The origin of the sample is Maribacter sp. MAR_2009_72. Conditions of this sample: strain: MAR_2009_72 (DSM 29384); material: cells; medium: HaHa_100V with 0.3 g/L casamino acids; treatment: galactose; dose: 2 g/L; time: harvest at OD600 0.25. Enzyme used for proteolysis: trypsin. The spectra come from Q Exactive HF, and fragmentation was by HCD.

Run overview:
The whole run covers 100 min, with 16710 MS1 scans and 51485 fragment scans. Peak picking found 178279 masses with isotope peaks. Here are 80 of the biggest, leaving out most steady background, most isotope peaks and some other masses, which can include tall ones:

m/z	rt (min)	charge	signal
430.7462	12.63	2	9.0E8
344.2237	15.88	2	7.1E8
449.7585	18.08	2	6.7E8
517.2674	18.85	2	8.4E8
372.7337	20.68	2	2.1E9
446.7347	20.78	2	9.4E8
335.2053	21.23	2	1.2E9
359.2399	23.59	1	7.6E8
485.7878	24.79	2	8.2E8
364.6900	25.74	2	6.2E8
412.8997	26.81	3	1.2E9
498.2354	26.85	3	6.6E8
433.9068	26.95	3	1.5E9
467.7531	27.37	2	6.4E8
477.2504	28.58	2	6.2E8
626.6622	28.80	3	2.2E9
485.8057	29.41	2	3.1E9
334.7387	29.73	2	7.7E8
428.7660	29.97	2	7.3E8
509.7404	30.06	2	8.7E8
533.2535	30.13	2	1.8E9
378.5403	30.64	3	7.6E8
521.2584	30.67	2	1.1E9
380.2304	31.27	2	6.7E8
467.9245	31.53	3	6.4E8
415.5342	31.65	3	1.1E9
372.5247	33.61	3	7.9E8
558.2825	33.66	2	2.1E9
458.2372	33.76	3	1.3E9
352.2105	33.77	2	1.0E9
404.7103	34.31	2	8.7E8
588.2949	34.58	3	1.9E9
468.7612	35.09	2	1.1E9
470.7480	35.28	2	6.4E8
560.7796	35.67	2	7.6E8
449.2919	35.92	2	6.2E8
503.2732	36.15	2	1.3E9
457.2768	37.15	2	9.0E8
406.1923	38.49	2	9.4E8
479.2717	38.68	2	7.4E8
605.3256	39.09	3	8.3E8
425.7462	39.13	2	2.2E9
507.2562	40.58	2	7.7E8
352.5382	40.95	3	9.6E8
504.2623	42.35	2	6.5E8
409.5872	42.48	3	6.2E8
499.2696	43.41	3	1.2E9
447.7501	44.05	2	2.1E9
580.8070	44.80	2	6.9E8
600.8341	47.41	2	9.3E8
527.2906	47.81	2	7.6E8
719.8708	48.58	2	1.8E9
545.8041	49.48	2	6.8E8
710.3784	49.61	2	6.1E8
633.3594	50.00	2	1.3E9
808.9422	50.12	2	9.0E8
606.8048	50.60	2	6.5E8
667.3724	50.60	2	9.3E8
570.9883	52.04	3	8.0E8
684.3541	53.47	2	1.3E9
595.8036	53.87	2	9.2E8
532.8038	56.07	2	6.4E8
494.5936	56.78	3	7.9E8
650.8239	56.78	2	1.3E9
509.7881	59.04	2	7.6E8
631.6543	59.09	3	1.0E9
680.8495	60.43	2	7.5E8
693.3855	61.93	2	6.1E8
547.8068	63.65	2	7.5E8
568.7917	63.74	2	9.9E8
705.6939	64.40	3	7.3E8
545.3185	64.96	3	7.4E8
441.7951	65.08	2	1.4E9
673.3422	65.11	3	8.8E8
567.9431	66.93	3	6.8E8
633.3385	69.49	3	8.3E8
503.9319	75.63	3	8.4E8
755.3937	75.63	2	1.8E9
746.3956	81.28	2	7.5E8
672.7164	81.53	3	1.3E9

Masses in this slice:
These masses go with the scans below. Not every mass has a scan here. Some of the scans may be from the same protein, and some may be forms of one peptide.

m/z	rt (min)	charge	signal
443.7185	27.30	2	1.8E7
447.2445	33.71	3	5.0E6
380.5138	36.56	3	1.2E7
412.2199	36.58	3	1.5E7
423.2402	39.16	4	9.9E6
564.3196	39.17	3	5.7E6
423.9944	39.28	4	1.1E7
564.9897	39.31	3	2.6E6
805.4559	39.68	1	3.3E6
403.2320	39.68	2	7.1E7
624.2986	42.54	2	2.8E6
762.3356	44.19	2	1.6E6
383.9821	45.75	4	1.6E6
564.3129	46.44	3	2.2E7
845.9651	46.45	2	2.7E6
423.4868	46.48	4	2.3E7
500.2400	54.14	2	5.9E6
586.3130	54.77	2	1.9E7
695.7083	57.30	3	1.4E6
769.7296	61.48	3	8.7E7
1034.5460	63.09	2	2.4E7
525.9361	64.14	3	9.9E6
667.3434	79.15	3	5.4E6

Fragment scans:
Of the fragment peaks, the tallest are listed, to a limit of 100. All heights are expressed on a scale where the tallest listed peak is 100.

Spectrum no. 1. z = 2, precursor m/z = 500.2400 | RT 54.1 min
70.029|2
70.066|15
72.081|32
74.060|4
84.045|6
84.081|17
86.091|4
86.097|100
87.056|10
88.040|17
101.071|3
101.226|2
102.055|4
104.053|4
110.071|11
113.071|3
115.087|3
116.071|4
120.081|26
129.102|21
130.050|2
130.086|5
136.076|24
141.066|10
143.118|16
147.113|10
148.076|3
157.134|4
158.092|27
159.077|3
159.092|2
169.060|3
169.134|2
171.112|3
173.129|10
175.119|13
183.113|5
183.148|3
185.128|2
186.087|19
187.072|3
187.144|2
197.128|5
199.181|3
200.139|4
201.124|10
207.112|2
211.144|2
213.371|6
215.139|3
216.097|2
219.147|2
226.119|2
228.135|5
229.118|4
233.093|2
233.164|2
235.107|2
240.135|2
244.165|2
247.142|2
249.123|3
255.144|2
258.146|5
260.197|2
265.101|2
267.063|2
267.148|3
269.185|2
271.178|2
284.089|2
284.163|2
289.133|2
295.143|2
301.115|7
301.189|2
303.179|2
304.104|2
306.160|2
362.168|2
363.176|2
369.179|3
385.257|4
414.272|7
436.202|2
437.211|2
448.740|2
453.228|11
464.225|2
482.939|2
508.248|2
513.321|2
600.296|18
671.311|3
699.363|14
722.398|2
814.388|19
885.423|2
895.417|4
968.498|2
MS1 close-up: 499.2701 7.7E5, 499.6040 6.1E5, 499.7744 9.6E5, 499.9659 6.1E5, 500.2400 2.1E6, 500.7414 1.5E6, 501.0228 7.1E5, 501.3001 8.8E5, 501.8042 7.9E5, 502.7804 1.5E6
Best match: NADVFFMR
P(correct): 0.99
Peak labels: 175.119 (y_1 +R) | 306.160 (y_2 +M) | 453.228 (y_3 +F) | 600.296 (y_4 +F) | 699.363 (y_5 +V) | 814.388 (y_6 +D) | 885.423 (y_7 +A) | 186.087 (b_2 +NA) | 301.115 (b_3 +D) | 289.133 (y_2-17) | 436.202 (y_3-17) | 169.060 (b_2-17) | 284.089 (b_3-17) | 87.056 (a_1) | 158.092 (a_2) | 362.168 (int DVF) | 72.081 (imm. V) | 88.040 (imm. D) | 104.053 (imm. M) | 120.081 (imm. F)

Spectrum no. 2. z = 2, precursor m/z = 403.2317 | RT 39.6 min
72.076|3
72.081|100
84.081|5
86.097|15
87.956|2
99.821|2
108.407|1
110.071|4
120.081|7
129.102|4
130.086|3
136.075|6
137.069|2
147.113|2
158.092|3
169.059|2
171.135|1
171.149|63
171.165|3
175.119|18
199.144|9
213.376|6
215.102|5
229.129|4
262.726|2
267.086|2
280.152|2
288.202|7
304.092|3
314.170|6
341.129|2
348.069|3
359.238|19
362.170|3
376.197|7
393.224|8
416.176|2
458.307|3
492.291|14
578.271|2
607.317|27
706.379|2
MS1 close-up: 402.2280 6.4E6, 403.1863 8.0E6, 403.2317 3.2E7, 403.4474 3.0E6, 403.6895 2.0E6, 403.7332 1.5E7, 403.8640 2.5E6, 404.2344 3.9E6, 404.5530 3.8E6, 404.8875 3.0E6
Best match: VVDVFAR
P(correct): 0.99
Source protein: GTP cyclohydrolase 1 (folE, A0A1H4RNJ9, Maribacter dokdonensis)
Peak labels: 175.119 (y_1 +R) | 393.224 (y_3 +FA) | 492.291 (y_4 +V) | 607.317 (y_5 +D) | 706.379 (y_6 +V) | 199.144 (b_2 +VV) | 314.170 (b_3 +D) | 158.092 (y_1-17) | 229.129 (y_2-17) | 376.197 (y_3-17) | 171.149 (a_2) | 215.102 (int VD) | 362.170 (int DVF) | 72.081 (imm. V) | 120.081 (imm. F)

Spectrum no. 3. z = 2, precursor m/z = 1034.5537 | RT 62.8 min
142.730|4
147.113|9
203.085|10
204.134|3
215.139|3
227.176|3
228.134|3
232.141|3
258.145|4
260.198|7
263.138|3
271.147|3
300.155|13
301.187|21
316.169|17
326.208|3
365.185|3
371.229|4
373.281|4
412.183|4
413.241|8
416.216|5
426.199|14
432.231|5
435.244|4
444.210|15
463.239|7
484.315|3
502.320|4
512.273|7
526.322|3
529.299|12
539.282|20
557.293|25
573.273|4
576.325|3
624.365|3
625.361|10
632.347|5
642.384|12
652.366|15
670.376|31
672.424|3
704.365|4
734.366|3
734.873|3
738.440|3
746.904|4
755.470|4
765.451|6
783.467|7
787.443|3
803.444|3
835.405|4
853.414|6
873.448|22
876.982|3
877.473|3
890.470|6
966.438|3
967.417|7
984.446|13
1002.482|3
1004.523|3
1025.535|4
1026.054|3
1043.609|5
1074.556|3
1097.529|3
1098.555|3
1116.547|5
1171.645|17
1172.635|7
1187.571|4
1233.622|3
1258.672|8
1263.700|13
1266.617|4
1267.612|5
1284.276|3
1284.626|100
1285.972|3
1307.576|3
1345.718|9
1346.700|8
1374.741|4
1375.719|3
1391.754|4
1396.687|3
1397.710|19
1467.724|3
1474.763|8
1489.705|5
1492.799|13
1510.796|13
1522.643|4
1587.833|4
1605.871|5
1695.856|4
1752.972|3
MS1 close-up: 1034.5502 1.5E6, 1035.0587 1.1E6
Best match: AMLFLTQGYKQDAVEILK
P(correct): 0.90
Source protein: GTP cyclohydrolase 1 (folE, A0A1H4RNJ9, Maribacter dokdonensis)
Peak labels: 147.113 (y_1 +K) | 260.198 (y_2 +L) | 373.281 (y_3 +I) | 502.320 (y_4 +E) | 672.424 (y_6 +AV) | 787.443 (y_7 +D) | 1043.609 (y_9 +KQ) | 1263.700 (y_11 +GY) | 632.347 (y_11^2) | 1391.754 (y_12 +Q) | 1492.799 (y_13 +T) | 746.904 (y_13^2) | 1605.871 (y_14 +L) | 803.444 (y_14^2) | 1752.972 (y_15 +F) | 876.982 (y_15^2) | 203.085 (b_2 +AM) | 316.169 (b_3 +L) | 463.239 (b_4 +F) | 576.325 (b_5 +L) | 1396.687 (b_12) | 1467.724 (b_13 +A) | 734.366 (b_13^2) | 1695.856 (b_15 +VE) | 484.315 (y_4-18) | 1374.741 (y_12-17) | 1474.763 (y_13-18) | 435.244 (a_4) | 1025.535 (p-18^2) | 1026.054 (p-17^2) | 300.155 (int AVE) | 413.241 (int AVEI) | 734.873 (b_13^2 isotope)
Another precursor seems to contribute: SGIGEIIIPANEPGSSIMPGK, charge 2, m/z 1034.05; its peaks: 204.134 (y_2) | 258.145 (b_3) | 301.187 (y_3) | 444.210 (b_5) | 557.293 (b_6) | 670.376 (b_7) | 873.448 (y_9) | 1187.571 (y_12) | 1284.626 (y_13) | 1397.710 (y_14) | 1510.796 (y_15)

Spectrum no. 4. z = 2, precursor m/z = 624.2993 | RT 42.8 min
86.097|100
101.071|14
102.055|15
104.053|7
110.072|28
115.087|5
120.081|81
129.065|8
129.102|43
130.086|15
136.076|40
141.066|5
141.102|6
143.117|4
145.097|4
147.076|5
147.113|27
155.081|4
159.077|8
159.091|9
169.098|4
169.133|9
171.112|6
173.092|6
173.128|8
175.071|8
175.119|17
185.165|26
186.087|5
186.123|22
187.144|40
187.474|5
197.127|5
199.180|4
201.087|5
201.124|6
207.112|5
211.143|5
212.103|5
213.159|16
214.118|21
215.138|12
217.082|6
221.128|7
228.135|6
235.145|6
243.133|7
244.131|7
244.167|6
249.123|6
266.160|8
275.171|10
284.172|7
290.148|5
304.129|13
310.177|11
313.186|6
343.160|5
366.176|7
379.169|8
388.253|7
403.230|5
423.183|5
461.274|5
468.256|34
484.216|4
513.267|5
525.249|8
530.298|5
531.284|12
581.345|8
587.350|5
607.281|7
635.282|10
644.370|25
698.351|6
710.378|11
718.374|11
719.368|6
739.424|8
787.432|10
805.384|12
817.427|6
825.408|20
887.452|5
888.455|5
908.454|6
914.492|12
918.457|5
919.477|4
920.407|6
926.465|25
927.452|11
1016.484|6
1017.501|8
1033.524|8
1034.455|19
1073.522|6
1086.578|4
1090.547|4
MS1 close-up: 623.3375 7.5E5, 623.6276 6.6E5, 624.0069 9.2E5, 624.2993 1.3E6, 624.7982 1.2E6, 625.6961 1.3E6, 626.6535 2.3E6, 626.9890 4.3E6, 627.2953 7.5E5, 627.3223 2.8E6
Best match: SSFTDELPSHK
P(correct): 0.99
Peak labels: 147.113 (y_1 +K) | 284.172 (y_2 +H) | 468.256 (y_4 +PS) | 581.345 (y_5 +L) | 710.378 (y_6 +E) | 825.408 (y_7 +D) | 926.465 (y_8 +T) | 1073.522 (y_9 +F) | 175.071 (b_2 +SS) | 423.183 (b_4 +FT) | 129.102 (y_1-18) | 130.086 (y_1-17) | 266.160 (y_2-18) | 908.454 (y_8-18) | 304.129 (b_3-18) | 147.076 (a_2) | 86.097 (imm. L/I) | 102.055 (imm. E) | 110.072 (imm. H) | 120.081 (imm. F)

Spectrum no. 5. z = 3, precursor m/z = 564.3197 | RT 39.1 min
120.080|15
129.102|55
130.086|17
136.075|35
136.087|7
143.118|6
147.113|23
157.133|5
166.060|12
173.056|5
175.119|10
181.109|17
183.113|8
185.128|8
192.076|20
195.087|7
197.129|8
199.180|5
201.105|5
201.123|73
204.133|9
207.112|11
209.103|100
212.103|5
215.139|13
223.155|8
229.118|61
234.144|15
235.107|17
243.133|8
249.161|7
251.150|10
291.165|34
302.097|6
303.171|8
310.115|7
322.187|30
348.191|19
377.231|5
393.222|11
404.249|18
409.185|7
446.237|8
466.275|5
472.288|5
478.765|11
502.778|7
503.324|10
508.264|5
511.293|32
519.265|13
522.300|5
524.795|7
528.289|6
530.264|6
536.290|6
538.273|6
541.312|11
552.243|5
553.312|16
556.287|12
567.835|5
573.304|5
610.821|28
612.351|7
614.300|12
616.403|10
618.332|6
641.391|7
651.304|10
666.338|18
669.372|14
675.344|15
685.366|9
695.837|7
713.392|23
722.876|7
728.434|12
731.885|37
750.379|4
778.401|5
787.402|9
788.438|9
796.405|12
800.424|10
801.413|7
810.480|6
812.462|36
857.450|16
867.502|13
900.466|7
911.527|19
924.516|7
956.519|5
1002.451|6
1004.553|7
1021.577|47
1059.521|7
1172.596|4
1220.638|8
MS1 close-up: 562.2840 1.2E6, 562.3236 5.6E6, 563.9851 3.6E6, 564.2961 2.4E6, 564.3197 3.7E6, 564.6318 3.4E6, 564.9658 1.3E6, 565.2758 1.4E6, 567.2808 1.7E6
Best match: AHIAYIPNGHIVGLSK at M+1
P(correct): 0.99
Source protein: GTP cyclohydrolase 1 (folE, A0A1H4RNJ9, Maribacter dokdonensis)
Peak labels: 147.113 (y_1 +K) | 234.144 (y_2 +S) | 404.249 (y_4 +GL) | 616.403 (y_6 +IV) | 377.231 (y_7^2 +H) | 810.480 (y_8 +G) | 924.516 (y_9 +N) | 1021.577 (y_10 +P) | 511.293 (y_10^2) | 567.835 (y_11^2 +I) | 209.103 (b_2 +AH) | 322.187 (b_3 +I) | 393.222 (b_4 +A) | 556.287 (b_5 +Y) | 669.372 (b_6 +I) | 129.102 (y_1-18) | 130.086 (y_1-17) | 1004.553 (y_10-17) | 502.778 (y_10-17^2) | 538.273 (b_5-18) | 181.109 (a_2) | 528.289 (a_5) | 348.191 (int IAY) | 519.265 (int PNGHI) | 618.332 (int PNGHIV) | 136.075 (imm. Y)

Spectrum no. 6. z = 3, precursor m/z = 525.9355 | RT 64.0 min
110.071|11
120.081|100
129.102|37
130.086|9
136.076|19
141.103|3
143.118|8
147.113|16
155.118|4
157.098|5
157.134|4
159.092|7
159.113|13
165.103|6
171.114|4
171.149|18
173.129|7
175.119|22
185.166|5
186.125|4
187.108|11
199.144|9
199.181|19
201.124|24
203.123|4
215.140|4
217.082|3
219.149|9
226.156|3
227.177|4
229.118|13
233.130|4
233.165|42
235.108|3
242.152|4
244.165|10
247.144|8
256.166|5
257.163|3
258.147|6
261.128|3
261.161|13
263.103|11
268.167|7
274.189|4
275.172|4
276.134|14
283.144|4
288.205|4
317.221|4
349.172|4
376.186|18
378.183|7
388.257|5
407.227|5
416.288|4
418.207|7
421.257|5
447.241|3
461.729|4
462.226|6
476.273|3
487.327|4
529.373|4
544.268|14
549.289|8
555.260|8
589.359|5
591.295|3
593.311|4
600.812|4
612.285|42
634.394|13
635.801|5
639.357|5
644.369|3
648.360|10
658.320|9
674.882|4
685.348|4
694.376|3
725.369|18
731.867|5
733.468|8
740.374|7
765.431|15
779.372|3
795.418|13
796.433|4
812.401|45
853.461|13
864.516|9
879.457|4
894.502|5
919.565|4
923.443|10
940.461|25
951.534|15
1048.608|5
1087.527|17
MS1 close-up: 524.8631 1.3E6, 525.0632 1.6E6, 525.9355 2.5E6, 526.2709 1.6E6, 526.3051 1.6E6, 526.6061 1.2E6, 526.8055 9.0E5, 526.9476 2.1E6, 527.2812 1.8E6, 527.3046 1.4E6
Best match: IFDIFQSIGHNER
P(correct): 0.99
Peak labels: 175.119 (y_1 +R) | 418.207 (y_3 +NE) | 555.260 (y_4 +H) | 612.285 (y_5 +G) | 725.369 (y_6 +I) | 812.401 (y_7 +S) | 940.461 (y_8 +Q) | 1087.527 (y_9 +F) | 544.268 (y_9^2) | 600.812 (y_10^2 +I) | 658.320 (y_11^2 +D) | 731.867 (y_12^2 +F) | 261.161 (b_2 +IF) | 376.186 (b_3 +D) | 923.443 (y_8-17) | 461.729 (y_8-18^2) | 462.226 (y_8-17^2) | 233.165 (a_2) | 143.118 (int IG-28) | 171.114 (int IG) | 173.129 (int SI-28) | 201.124 (int SI) | 229.118 (int DI) | 235.108 (int FD-28) | 258.147 (int SIG) | 263.103 (int FD) | 276.134 (int FQ) | 110.071 (imm. H) | 120.081 (imm. F)
Another precursor seems to contribute: VSVMFVIQK, charge 2, m/z 525.80; its peaks: 147.113 (y_1) | 187.108 (b_2) | 275.172 (y_2) | 388.257 (y_3) | 487.327 (y_4) | 634.394 (y_5) | 765.431 (y_6) | 951.534 (y_8)

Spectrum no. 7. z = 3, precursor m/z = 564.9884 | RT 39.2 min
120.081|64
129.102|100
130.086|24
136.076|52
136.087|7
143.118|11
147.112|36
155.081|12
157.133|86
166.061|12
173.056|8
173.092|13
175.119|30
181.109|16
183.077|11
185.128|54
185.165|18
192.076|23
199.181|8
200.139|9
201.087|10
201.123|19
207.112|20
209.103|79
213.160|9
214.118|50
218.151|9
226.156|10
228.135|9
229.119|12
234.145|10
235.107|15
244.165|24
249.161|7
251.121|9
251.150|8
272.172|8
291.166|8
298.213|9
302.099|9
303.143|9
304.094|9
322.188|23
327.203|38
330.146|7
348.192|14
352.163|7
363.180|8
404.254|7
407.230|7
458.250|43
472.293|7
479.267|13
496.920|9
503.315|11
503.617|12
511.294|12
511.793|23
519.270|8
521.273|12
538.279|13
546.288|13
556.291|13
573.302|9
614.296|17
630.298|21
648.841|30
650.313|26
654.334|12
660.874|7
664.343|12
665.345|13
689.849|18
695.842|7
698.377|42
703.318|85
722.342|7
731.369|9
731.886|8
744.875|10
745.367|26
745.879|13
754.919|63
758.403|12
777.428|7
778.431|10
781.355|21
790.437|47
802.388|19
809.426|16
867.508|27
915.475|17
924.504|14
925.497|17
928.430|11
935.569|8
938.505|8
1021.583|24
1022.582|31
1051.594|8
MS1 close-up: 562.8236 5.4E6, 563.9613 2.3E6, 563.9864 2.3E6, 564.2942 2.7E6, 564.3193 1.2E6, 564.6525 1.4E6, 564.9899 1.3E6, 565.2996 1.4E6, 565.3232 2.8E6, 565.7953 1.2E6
Best match: AHIAYIPNGHIVGLSK at M+3
P(correct): 0.98
Source protein: GTP cyclohydrolase 1 (folE, A0A1H4RNJ9, Maribacter dokdonensis)
Peak labels: 147.112 (y_1 +K) | 234.145 (y_2 +S) | 404.254 (y_4 +GL) | 503.315 (y_5 +V) | 1021.583 (y_10) | 511.294 (y_10^2) | 209.103 (b_2 +AH) | 322.188 (b_3 +I) | 556.291 (b_5 +AY) | 129.102 (y_1-18) | 130.086 (y_1-17) | 538.279 (b_5-18) | 181.109 (a_2) | 136.076 (imm. Y) | 511.793 (y_10^2 isotope) | 1022.582 (y_10 isotope)

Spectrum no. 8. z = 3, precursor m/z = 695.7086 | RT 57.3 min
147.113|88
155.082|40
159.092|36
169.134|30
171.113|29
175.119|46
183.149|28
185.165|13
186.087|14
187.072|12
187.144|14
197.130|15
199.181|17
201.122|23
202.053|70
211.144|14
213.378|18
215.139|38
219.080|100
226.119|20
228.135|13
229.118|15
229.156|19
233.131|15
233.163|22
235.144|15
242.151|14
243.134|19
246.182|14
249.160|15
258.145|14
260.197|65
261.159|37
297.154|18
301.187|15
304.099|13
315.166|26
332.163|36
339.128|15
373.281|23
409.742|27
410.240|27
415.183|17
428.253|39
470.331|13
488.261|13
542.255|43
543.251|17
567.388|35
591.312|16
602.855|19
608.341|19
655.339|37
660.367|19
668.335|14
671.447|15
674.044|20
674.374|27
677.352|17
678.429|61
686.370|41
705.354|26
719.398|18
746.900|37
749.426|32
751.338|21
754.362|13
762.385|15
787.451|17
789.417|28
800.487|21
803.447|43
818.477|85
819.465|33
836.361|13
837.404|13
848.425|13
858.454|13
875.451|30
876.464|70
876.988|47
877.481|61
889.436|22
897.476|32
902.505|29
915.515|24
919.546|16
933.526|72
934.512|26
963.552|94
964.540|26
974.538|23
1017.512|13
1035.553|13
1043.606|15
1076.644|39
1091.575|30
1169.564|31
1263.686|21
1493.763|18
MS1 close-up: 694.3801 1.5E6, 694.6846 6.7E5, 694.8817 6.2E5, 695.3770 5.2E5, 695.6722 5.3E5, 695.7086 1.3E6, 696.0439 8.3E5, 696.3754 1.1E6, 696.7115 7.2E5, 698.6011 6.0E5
Best match: AM(+15.99)LFLTQGYKQDAVEILK at M+1
P(correct): 0.99
Source protein: GTP cyclohydrolase 1 (folE, A0A1H4RNJ9, Maribacter dokdonensis)
Peak labels: 147.113 (y_1 +K) | 260.197 (y_2 +L) | 373.281 (y_3 +I) | 187.144 (y_3^2) | 787.451 (y_7) | 915.515 (y_8 +Q) | 1043.606 (y_9 +K) | 1263.686 (y_11 +GY) | 746.900 (y_13^2 +TQ) | 803.447 (y_14^2 +L) | 876.988 (y_15^2 +F) | 933.526 (y_16^2 +L) | 219.080 (b_2 +AM(+15.99)) | 332.163 (b_3 +L) | 155.082 (b_2-64) | 674.044 (p-64^3) | 415.183 (int DAVE) | 674.374 (p-64^3 isotope)

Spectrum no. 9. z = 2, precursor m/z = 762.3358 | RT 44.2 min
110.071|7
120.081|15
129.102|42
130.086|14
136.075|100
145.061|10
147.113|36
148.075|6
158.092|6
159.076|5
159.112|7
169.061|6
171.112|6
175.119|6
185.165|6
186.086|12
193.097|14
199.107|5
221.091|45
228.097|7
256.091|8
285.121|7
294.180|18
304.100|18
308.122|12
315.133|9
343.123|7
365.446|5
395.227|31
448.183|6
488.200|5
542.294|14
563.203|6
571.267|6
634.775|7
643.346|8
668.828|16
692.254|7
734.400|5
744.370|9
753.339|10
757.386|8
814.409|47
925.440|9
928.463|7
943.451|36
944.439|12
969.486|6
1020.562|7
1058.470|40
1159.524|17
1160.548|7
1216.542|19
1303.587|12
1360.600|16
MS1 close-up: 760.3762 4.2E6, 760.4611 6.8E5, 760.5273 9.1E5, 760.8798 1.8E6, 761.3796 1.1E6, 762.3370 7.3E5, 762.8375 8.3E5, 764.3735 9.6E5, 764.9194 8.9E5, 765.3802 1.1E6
Best match: YGSGTDEGNTFTFK
P(correct): 0.99
Peak labels: 147.113 (y_1 +K) | 294.180 (y_2 +F) | 395.227 (y_3 +T) | 542.294 (y_4 +F) | 643.346 (y_5 +T) | 757.386 (y_6 +N) | 814.409 (y_7 +G) | 943.451 (y_8 +E) | 1058.470 (y_9 +D) | 1159.524 (y_10 +T) | 1216.542 (y_11 +G) | 1303.587 (y_12 +S) | 1360.600 (y_13 +G) | 221.091 (b_2 +YG) | 308.122 (b_3 +S) | 129.102 (y_1-18) | 130.086 (y_1-17) | 925.440 (y_8-18) | 571.267 (y_10-18^2) | 448.183 (b_5-18) | 563.203 (b_6-18) | 692.254 (b_7-18) | 193.097 (a_2) | 753.339 (p-18^2) | 145.061 (int GS) | 159.076 (int GT) | 120.081 (imm. F) | 136.075 (imm. Y)

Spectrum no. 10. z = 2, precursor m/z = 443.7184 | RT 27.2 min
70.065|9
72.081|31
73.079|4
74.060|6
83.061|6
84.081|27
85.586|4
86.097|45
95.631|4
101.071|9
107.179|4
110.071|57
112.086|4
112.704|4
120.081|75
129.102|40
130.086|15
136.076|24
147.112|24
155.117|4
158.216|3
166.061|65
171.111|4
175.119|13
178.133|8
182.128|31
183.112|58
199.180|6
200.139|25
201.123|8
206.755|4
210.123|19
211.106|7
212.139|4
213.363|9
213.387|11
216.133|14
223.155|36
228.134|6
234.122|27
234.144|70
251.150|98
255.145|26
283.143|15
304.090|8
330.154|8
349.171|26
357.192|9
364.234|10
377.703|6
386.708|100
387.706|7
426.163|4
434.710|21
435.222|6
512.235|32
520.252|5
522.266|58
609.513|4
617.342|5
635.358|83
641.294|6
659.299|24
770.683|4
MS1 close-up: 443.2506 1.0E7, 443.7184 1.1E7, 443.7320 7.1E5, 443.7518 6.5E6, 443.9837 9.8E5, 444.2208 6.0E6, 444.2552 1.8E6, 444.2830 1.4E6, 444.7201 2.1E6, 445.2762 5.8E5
Best match: QVFYDSK
P(correct): 0.99
Peak labels: 147.112 (y_1 +K) | 234.144 (y_2 +S) | 349.171 (y_3 +D) | 512.235 (y_4 +Y) | 659.299 (y_5 +F) | 330.154 (y_5^2) | 228.134 (b_2 +QV) | 129.102 (y_1-18) | 130.086 (y_1-17) | 216.133 (y_2-18) | 641.294 (y_5-18) | 210.123 (b_2-18) | 211.106 (b_2-17) | 357.192 (b_3-18) | 520.252 (b_4-18) | 101.071 (a_1) | 200.139 (a_2) | 434.710 (p-18^2) | 426.163 (int FYD) | 72.081 (imm. V) | 84.081 (imm. K-17) | 120.081 (imm. F) | 136.076 (imm. Y)

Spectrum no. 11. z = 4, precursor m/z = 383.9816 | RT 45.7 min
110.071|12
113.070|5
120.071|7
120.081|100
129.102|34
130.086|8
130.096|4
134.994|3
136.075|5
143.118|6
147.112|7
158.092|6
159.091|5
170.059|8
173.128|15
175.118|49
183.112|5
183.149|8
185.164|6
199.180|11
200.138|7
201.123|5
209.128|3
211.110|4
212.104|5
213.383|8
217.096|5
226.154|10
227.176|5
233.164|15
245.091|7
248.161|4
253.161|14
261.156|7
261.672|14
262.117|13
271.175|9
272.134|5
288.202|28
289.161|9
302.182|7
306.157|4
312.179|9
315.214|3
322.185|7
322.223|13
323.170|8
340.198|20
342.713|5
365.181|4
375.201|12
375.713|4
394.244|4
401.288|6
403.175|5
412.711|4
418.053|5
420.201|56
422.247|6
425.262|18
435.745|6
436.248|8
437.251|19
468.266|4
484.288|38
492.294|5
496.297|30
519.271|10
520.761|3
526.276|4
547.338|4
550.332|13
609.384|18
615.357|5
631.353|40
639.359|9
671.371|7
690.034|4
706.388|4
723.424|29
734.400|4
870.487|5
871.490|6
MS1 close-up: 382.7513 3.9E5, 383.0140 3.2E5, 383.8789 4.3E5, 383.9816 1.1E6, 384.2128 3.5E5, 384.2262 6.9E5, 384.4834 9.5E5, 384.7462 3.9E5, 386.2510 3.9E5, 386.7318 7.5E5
Best match: KPNPIIFNLALHR
P(correct): 0.99
Peak labels: 175.118 (y_1 +R) | 312.179 (y_2 +H) | 425.262 (y_3 +L) | 496.297 (y_4 +A) | 609.384 (y_5 +L) | 723.424 (y_6 +N) | 870.487 (y_7 +F) | 435.745 (y_7^2) | 492.294 (y_8^2 +I) | 226.154 (b_2 +KP) | 340.198 (b_3 +N) | 437.251 (b_4 +P) | 550.332 (b_5 +I) | 158.092 (y_1-17) | 706.388 (y_6-17) | 209.128 (b_2-17) | 322.185 (b_3-18) | 323.170 (b_3-17) | 375.201 (int IFN) | 110.071 (imm. H) | 120.081 (imm. F) | 871.490 (y_7 isotope)
Another precursor seems to contribute: LRVDFVMNR, charge 3, m/z 383.88; its peaks: 289.161 (y_2) | 420.201 (y_3) | 484.288 (b_4) | 519.271 (y_4) | 631.353 (b_5)

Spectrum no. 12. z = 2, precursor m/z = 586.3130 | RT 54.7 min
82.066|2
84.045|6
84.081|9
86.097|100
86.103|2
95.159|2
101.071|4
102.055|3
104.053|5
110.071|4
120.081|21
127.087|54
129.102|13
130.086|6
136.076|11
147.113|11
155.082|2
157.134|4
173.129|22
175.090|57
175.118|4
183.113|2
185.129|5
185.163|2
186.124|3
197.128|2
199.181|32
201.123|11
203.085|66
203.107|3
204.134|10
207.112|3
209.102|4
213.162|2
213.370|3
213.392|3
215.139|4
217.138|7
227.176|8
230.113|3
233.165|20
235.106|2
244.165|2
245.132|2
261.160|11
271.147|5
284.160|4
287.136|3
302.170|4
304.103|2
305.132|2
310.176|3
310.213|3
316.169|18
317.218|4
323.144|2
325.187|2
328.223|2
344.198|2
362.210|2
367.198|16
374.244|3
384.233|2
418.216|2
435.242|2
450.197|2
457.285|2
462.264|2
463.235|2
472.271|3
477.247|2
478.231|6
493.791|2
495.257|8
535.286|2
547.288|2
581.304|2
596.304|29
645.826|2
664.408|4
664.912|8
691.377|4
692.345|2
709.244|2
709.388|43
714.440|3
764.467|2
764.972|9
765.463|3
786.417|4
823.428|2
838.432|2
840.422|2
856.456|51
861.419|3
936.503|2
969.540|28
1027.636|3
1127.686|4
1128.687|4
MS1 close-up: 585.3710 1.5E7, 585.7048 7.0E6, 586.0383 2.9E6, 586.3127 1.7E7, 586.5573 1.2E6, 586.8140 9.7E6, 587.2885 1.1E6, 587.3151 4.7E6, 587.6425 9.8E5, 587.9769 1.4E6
Compared with scan 3, the neutral mass is about 896.48 Da lighter. Recurring here: scan 3's b_2, b_3, b_4 and y_1. Shifted by that mass: that scan's y_13 to 596.304 (y_5 here), y_14 to 709.388 (y_6 here).
Best match: AMLFLTQGYK
P(correct): 0.99
Source protein: GTP cyclohydrolase 1 (folE, A0A1H4RNJ9, Maribacter dokdonensis)
Peak labels: 147.113 (y_1 +K) | 310.176 (y_2 +Y) | 367.198 (y_3 +G) | 495.257 (y_4 +Q) | 596.304 (y_5 +T) | 709.388 (y_6 +L) | 856.456 (y_7 +F) | 969.540 (y_8 +L) | 203.085 (b_2 +AM) | 316.169 (b_3 +L) | 463.235 (b_4 +F) | 129.102 (y_1-18) | 130.086 (y_1-17) | 477.247 (y_4-18) | 478.231 (y_4-17) | 691.377 (y_6-18) | 175.090 (a_2) | 435.242 (a_4) | 197.128 (int LT-18) | 215.139 (int LT) | 217.138 (int ML-28) | 230.113 (int TQ) | 233.165 (int LF-28) | 245.132 (int ML) | 261.160 (int LF) | 287.136 (int TQG) | 344.198 (int FLT-18) | 362.210 (int FLT) | 374.244 (int LFL) | 450.197 (int TQGY) | 84.045 (imm. Q-17) | 84.081 (imm. K-17) | 86.097 (imm. L/I) | 101.071 (imm. Q) | 104.053 (imm. M) | 120.081 (imm. F) | 136.076 (imm. Y)

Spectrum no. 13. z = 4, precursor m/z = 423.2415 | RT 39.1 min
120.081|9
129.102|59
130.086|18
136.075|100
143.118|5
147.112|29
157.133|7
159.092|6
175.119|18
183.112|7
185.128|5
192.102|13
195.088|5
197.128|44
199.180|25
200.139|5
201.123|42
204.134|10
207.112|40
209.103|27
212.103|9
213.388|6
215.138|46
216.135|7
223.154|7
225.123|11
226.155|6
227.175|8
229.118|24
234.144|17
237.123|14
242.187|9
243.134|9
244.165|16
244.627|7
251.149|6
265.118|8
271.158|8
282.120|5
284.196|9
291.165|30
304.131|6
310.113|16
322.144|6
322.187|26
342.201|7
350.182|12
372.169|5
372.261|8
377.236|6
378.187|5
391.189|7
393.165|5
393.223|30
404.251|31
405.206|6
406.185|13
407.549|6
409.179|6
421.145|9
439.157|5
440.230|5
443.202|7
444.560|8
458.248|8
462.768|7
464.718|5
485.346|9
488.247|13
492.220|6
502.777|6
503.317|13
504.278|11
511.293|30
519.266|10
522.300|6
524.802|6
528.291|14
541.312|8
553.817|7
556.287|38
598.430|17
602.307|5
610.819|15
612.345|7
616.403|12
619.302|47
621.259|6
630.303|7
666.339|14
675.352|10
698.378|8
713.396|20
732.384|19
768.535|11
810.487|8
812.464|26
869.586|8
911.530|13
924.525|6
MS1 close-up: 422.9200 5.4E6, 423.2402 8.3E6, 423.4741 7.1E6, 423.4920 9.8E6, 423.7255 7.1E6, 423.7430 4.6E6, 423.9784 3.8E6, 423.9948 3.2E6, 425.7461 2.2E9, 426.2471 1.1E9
Best match: AHIAYIPNGHIVGLSK
P(correct): 0.99
Source protein: GTP cyclohydrolase 1 (folE, A0A1H4RNJ9, Maribacter dokdonensis)
Peak labels: 147.112 (y_1 +K) | 234.144 (y_2 +S) | 404.251 (y_4 +GL) | 503.317 (y_5 +V) | 616.403 (y_6 +I) | 377.236 (y_7^2 +H) | 810.487 (y_8 +G) | 924.525 (y_9 +N) | 462.768 (y_9^2) | 511.293 (y_10^2 +P) | 209.103 (b_2 +AH) | 322.187 (b_3 +I) | 393.223 (b_4 +A) | 556.287 (b_5 +Y) | 129.102 (y_1-18) | 130.086 (y_1-17) | 216.135 (y_2-18) | 502.777 (y_10-17^2) | 528.291 (a_5) | 406.185 (int PNGH) | 488.247 (int YIPN) | 519.266 (int PNGHI) | 136.075 (imm. Y)

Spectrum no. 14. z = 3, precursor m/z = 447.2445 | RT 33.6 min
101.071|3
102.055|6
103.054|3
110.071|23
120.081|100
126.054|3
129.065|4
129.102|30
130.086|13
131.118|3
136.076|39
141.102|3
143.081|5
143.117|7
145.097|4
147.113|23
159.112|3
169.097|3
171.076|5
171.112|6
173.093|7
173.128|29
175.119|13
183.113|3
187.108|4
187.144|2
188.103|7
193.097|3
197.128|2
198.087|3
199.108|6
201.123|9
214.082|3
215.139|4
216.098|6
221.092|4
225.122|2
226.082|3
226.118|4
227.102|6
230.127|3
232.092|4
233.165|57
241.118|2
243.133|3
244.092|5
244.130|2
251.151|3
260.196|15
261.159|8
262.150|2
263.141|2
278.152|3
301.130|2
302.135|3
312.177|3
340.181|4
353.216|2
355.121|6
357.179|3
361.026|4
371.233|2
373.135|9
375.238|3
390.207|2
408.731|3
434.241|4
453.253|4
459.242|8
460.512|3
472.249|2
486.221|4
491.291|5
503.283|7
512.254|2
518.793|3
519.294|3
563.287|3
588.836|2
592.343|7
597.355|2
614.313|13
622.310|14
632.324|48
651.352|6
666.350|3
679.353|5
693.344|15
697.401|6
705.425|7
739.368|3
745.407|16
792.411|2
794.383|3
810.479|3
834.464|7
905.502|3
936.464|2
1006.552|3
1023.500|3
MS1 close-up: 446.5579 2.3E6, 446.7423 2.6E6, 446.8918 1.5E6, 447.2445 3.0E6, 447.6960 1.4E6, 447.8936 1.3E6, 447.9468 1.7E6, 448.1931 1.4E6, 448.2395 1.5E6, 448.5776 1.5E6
Best match: YGITAELTSTKR
P(correct): 0.90
Peak labels: 175.119 (y_1 +R) | 491.291 (y_4 +STK) | 592.343 (y_5 +T) | 705.425 (y_6 +L) | 353.216 (y_6^2) | 834.464 (y_7 +E) | 905.502 (y_8 +A) | 453.253 (y_8^2) | 1006.552 (y_9 +T) | 588.836 (y_11^2 +GI) | 221.092 (b_2 +YG) | 936.464 (b_9) | 408.731 (y_7-18^2) | 193.097 (a_2) | 102.055 (imm. E) | 136.076 (imm. Y)

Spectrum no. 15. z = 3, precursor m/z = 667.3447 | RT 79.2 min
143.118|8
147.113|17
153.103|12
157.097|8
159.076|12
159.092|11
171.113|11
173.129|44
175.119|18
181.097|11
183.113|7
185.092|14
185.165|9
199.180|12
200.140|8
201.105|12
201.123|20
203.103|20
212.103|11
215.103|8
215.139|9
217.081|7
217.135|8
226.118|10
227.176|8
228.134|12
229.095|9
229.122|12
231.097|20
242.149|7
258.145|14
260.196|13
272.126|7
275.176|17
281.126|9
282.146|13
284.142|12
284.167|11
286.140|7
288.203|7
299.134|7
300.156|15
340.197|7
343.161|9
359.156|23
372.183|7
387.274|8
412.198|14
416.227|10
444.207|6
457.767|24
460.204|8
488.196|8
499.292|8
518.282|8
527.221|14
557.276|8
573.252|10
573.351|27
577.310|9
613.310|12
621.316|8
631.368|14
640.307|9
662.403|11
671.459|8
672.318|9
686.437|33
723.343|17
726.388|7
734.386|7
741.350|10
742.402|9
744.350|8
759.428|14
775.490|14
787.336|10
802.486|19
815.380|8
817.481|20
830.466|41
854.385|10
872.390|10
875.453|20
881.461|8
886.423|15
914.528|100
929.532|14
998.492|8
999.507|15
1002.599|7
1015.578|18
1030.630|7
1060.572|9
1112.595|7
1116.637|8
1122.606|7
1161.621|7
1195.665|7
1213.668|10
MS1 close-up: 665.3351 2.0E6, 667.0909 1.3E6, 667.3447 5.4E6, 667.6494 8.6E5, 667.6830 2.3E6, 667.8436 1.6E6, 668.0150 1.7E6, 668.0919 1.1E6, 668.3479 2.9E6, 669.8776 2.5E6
Best match: TEQVDVDPTTPMLWVLR
P(correct): 0.99
Peak labels: 175.119 (y_1 +R) | 288.203 (y_2 +L) | 387.274 (y_3 +V) | 573.351 (y_4 +W) | 686.437 (y_5 +L) | 817.481 (y_6 +M) | 914.528 (y_7 +P) | 457.767 (y_7^2) | 1015.578 (y_8 +T) | 1116.637 (y_9 +T) | 1213.668 (y_10 +P) | 231.097 (b_2 +TE) | 359.156 (b_3 +Q) | 573.252 (b_5 +VD) | 672.318 (b_6 +V) | 787.336 (b_7 +D) | 499.292 (y_8-18^2) | 1195.665 (y_10-18) | 203.103 (a_2) | 282.146 (int PTT-18) | 300.156 (int PTT) | 343.161 (int QVD) | 159.092 (imm. W)

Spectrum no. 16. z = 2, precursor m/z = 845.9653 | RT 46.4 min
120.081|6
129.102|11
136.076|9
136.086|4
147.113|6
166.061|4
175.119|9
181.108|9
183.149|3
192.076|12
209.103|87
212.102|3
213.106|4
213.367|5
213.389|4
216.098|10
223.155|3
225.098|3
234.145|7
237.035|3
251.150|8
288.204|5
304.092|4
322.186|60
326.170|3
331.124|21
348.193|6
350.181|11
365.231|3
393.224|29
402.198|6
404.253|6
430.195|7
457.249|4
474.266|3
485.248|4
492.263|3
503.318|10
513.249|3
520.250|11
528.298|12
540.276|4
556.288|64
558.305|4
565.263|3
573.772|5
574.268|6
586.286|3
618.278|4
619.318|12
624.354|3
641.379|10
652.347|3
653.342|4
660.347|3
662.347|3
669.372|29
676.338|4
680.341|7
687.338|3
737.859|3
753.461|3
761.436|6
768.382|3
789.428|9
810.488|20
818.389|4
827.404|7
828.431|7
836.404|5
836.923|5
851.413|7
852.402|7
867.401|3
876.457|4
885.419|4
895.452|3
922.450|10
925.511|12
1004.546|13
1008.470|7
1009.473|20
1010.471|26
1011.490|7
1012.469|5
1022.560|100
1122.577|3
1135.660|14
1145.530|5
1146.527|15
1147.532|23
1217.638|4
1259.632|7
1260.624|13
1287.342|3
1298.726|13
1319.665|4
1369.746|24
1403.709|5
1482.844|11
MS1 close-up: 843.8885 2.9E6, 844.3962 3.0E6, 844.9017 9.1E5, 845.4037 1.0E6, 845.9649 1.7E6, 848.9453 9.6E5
Relative to scan 13, this peptide measures about 0.98 Da heavier. Recurring here: that scan's b_3, b_4, b_5, y_1, y_2, y_4, y_5 and y_8. Moved by the same mass: scan 13's y_9 to 925.511.
Best match: AHIAYIPN(+0.98)GHIVGLSK
P(correct): 0.99
Source protein: GTP cyclohydrolase 1 (folE, A0A1H4RNJ9, Maribacter dokdonensis)
Peak labels: 147.113 (y_1 +K) | 234.145 (y_2 +S) | 404.253 (y_4 +GL) | 503.318 (y_5 +V) | 753.461 (y_7 +HI) | 810.488 (y_8 +G) | 925.511 (y_9 +N(+0.98)) | 1022.560 (y_10 +P) | 1135.660 (y_11 +I) | 1298.726 (y_12 +Y) | 1369.746 (y_13 +A) | 1482.844 (y_14 +I) | 209.103 (b_2 +AH) | 322.186 (b_3 +I) | 393.224 (b_4 +A) | 556.288 (b_5 +Y) | 669.372 (b_6 +I) | 129.102 (y_1-18) | 1004.546 (y_10-18) | 181.108 (a_2) | 365.231 (a_4) | 641.379 (a_6) | 223.155 (int HI-28) | 251.150 (int HI) | 326.170 (int IPN(+0.98)) | 348.193 (int IAY) | 485.248 (int HIAY) | 520.250 (int PN(+0.98)GHI) | 619.318 (int PN(+0.98)GHIV) | 136.076 (imm. Y)

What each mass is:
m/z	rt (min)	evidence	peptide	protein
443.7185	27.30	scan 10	QVFYDSK	-
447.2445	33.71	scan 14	YGITAELTSTKR	-
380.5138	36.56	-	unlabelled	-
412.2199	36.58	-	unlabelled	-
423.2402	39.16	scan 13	AHIAYIPNGHIVGLSK	folE
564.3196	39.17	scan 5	AHIAYIPNGHIVGLSK at M+1	folE
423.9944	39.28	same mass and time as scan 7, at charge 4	AHIAYIPNGHIVGLSK at M+3	folE
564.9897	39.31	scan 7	AHIAYIPNGHIVGLSK at M+3	folE
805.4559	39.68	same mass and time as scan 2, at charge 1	VVDVFAR	folE
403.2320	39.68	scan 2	VVDVFAR	folE
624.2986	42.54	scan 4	SSFTDELPSHK	-
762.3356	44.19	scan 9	YGSGTDEGNTFTFK	-
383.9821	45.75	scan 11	KPNPIIFNLALHR	-
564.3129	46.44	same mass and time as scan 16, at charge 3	AHIAYIPN(+0.98)GHIVGLSK	folE
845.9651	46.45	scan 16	AHIAYIPN(+0.98)GHIVGLSK	folE
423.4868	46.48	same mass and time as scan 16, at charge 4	AHIAYIPN(+0.98)GHIVGLSK	folE
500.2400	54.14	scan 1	NADVFFMR	-
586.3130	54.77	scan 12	AMLFLTQGYK	folE
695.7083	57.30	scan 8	AM(+15.99)LFLTQGYKQDAVEILK at M+1	folE
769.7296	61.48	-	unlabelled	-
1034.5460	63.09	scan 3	AMLFLTQGYKQDAVEILK	folE
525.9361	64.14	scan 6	IFDIFQSIGHNER	-
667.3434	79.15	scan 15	TEQVDVDPTTPMLWVLR	-

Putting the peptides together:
- Scans 2, 3, 5, 7, 8, 12, 13 and 16: 4 peptides of GTP cyclohydrolase 1 (folE, A0A1H4RNJ9, Maribacter dokdonensis). These scans cover residues 48-65, 99-114 and 118-124 of its 199 residues.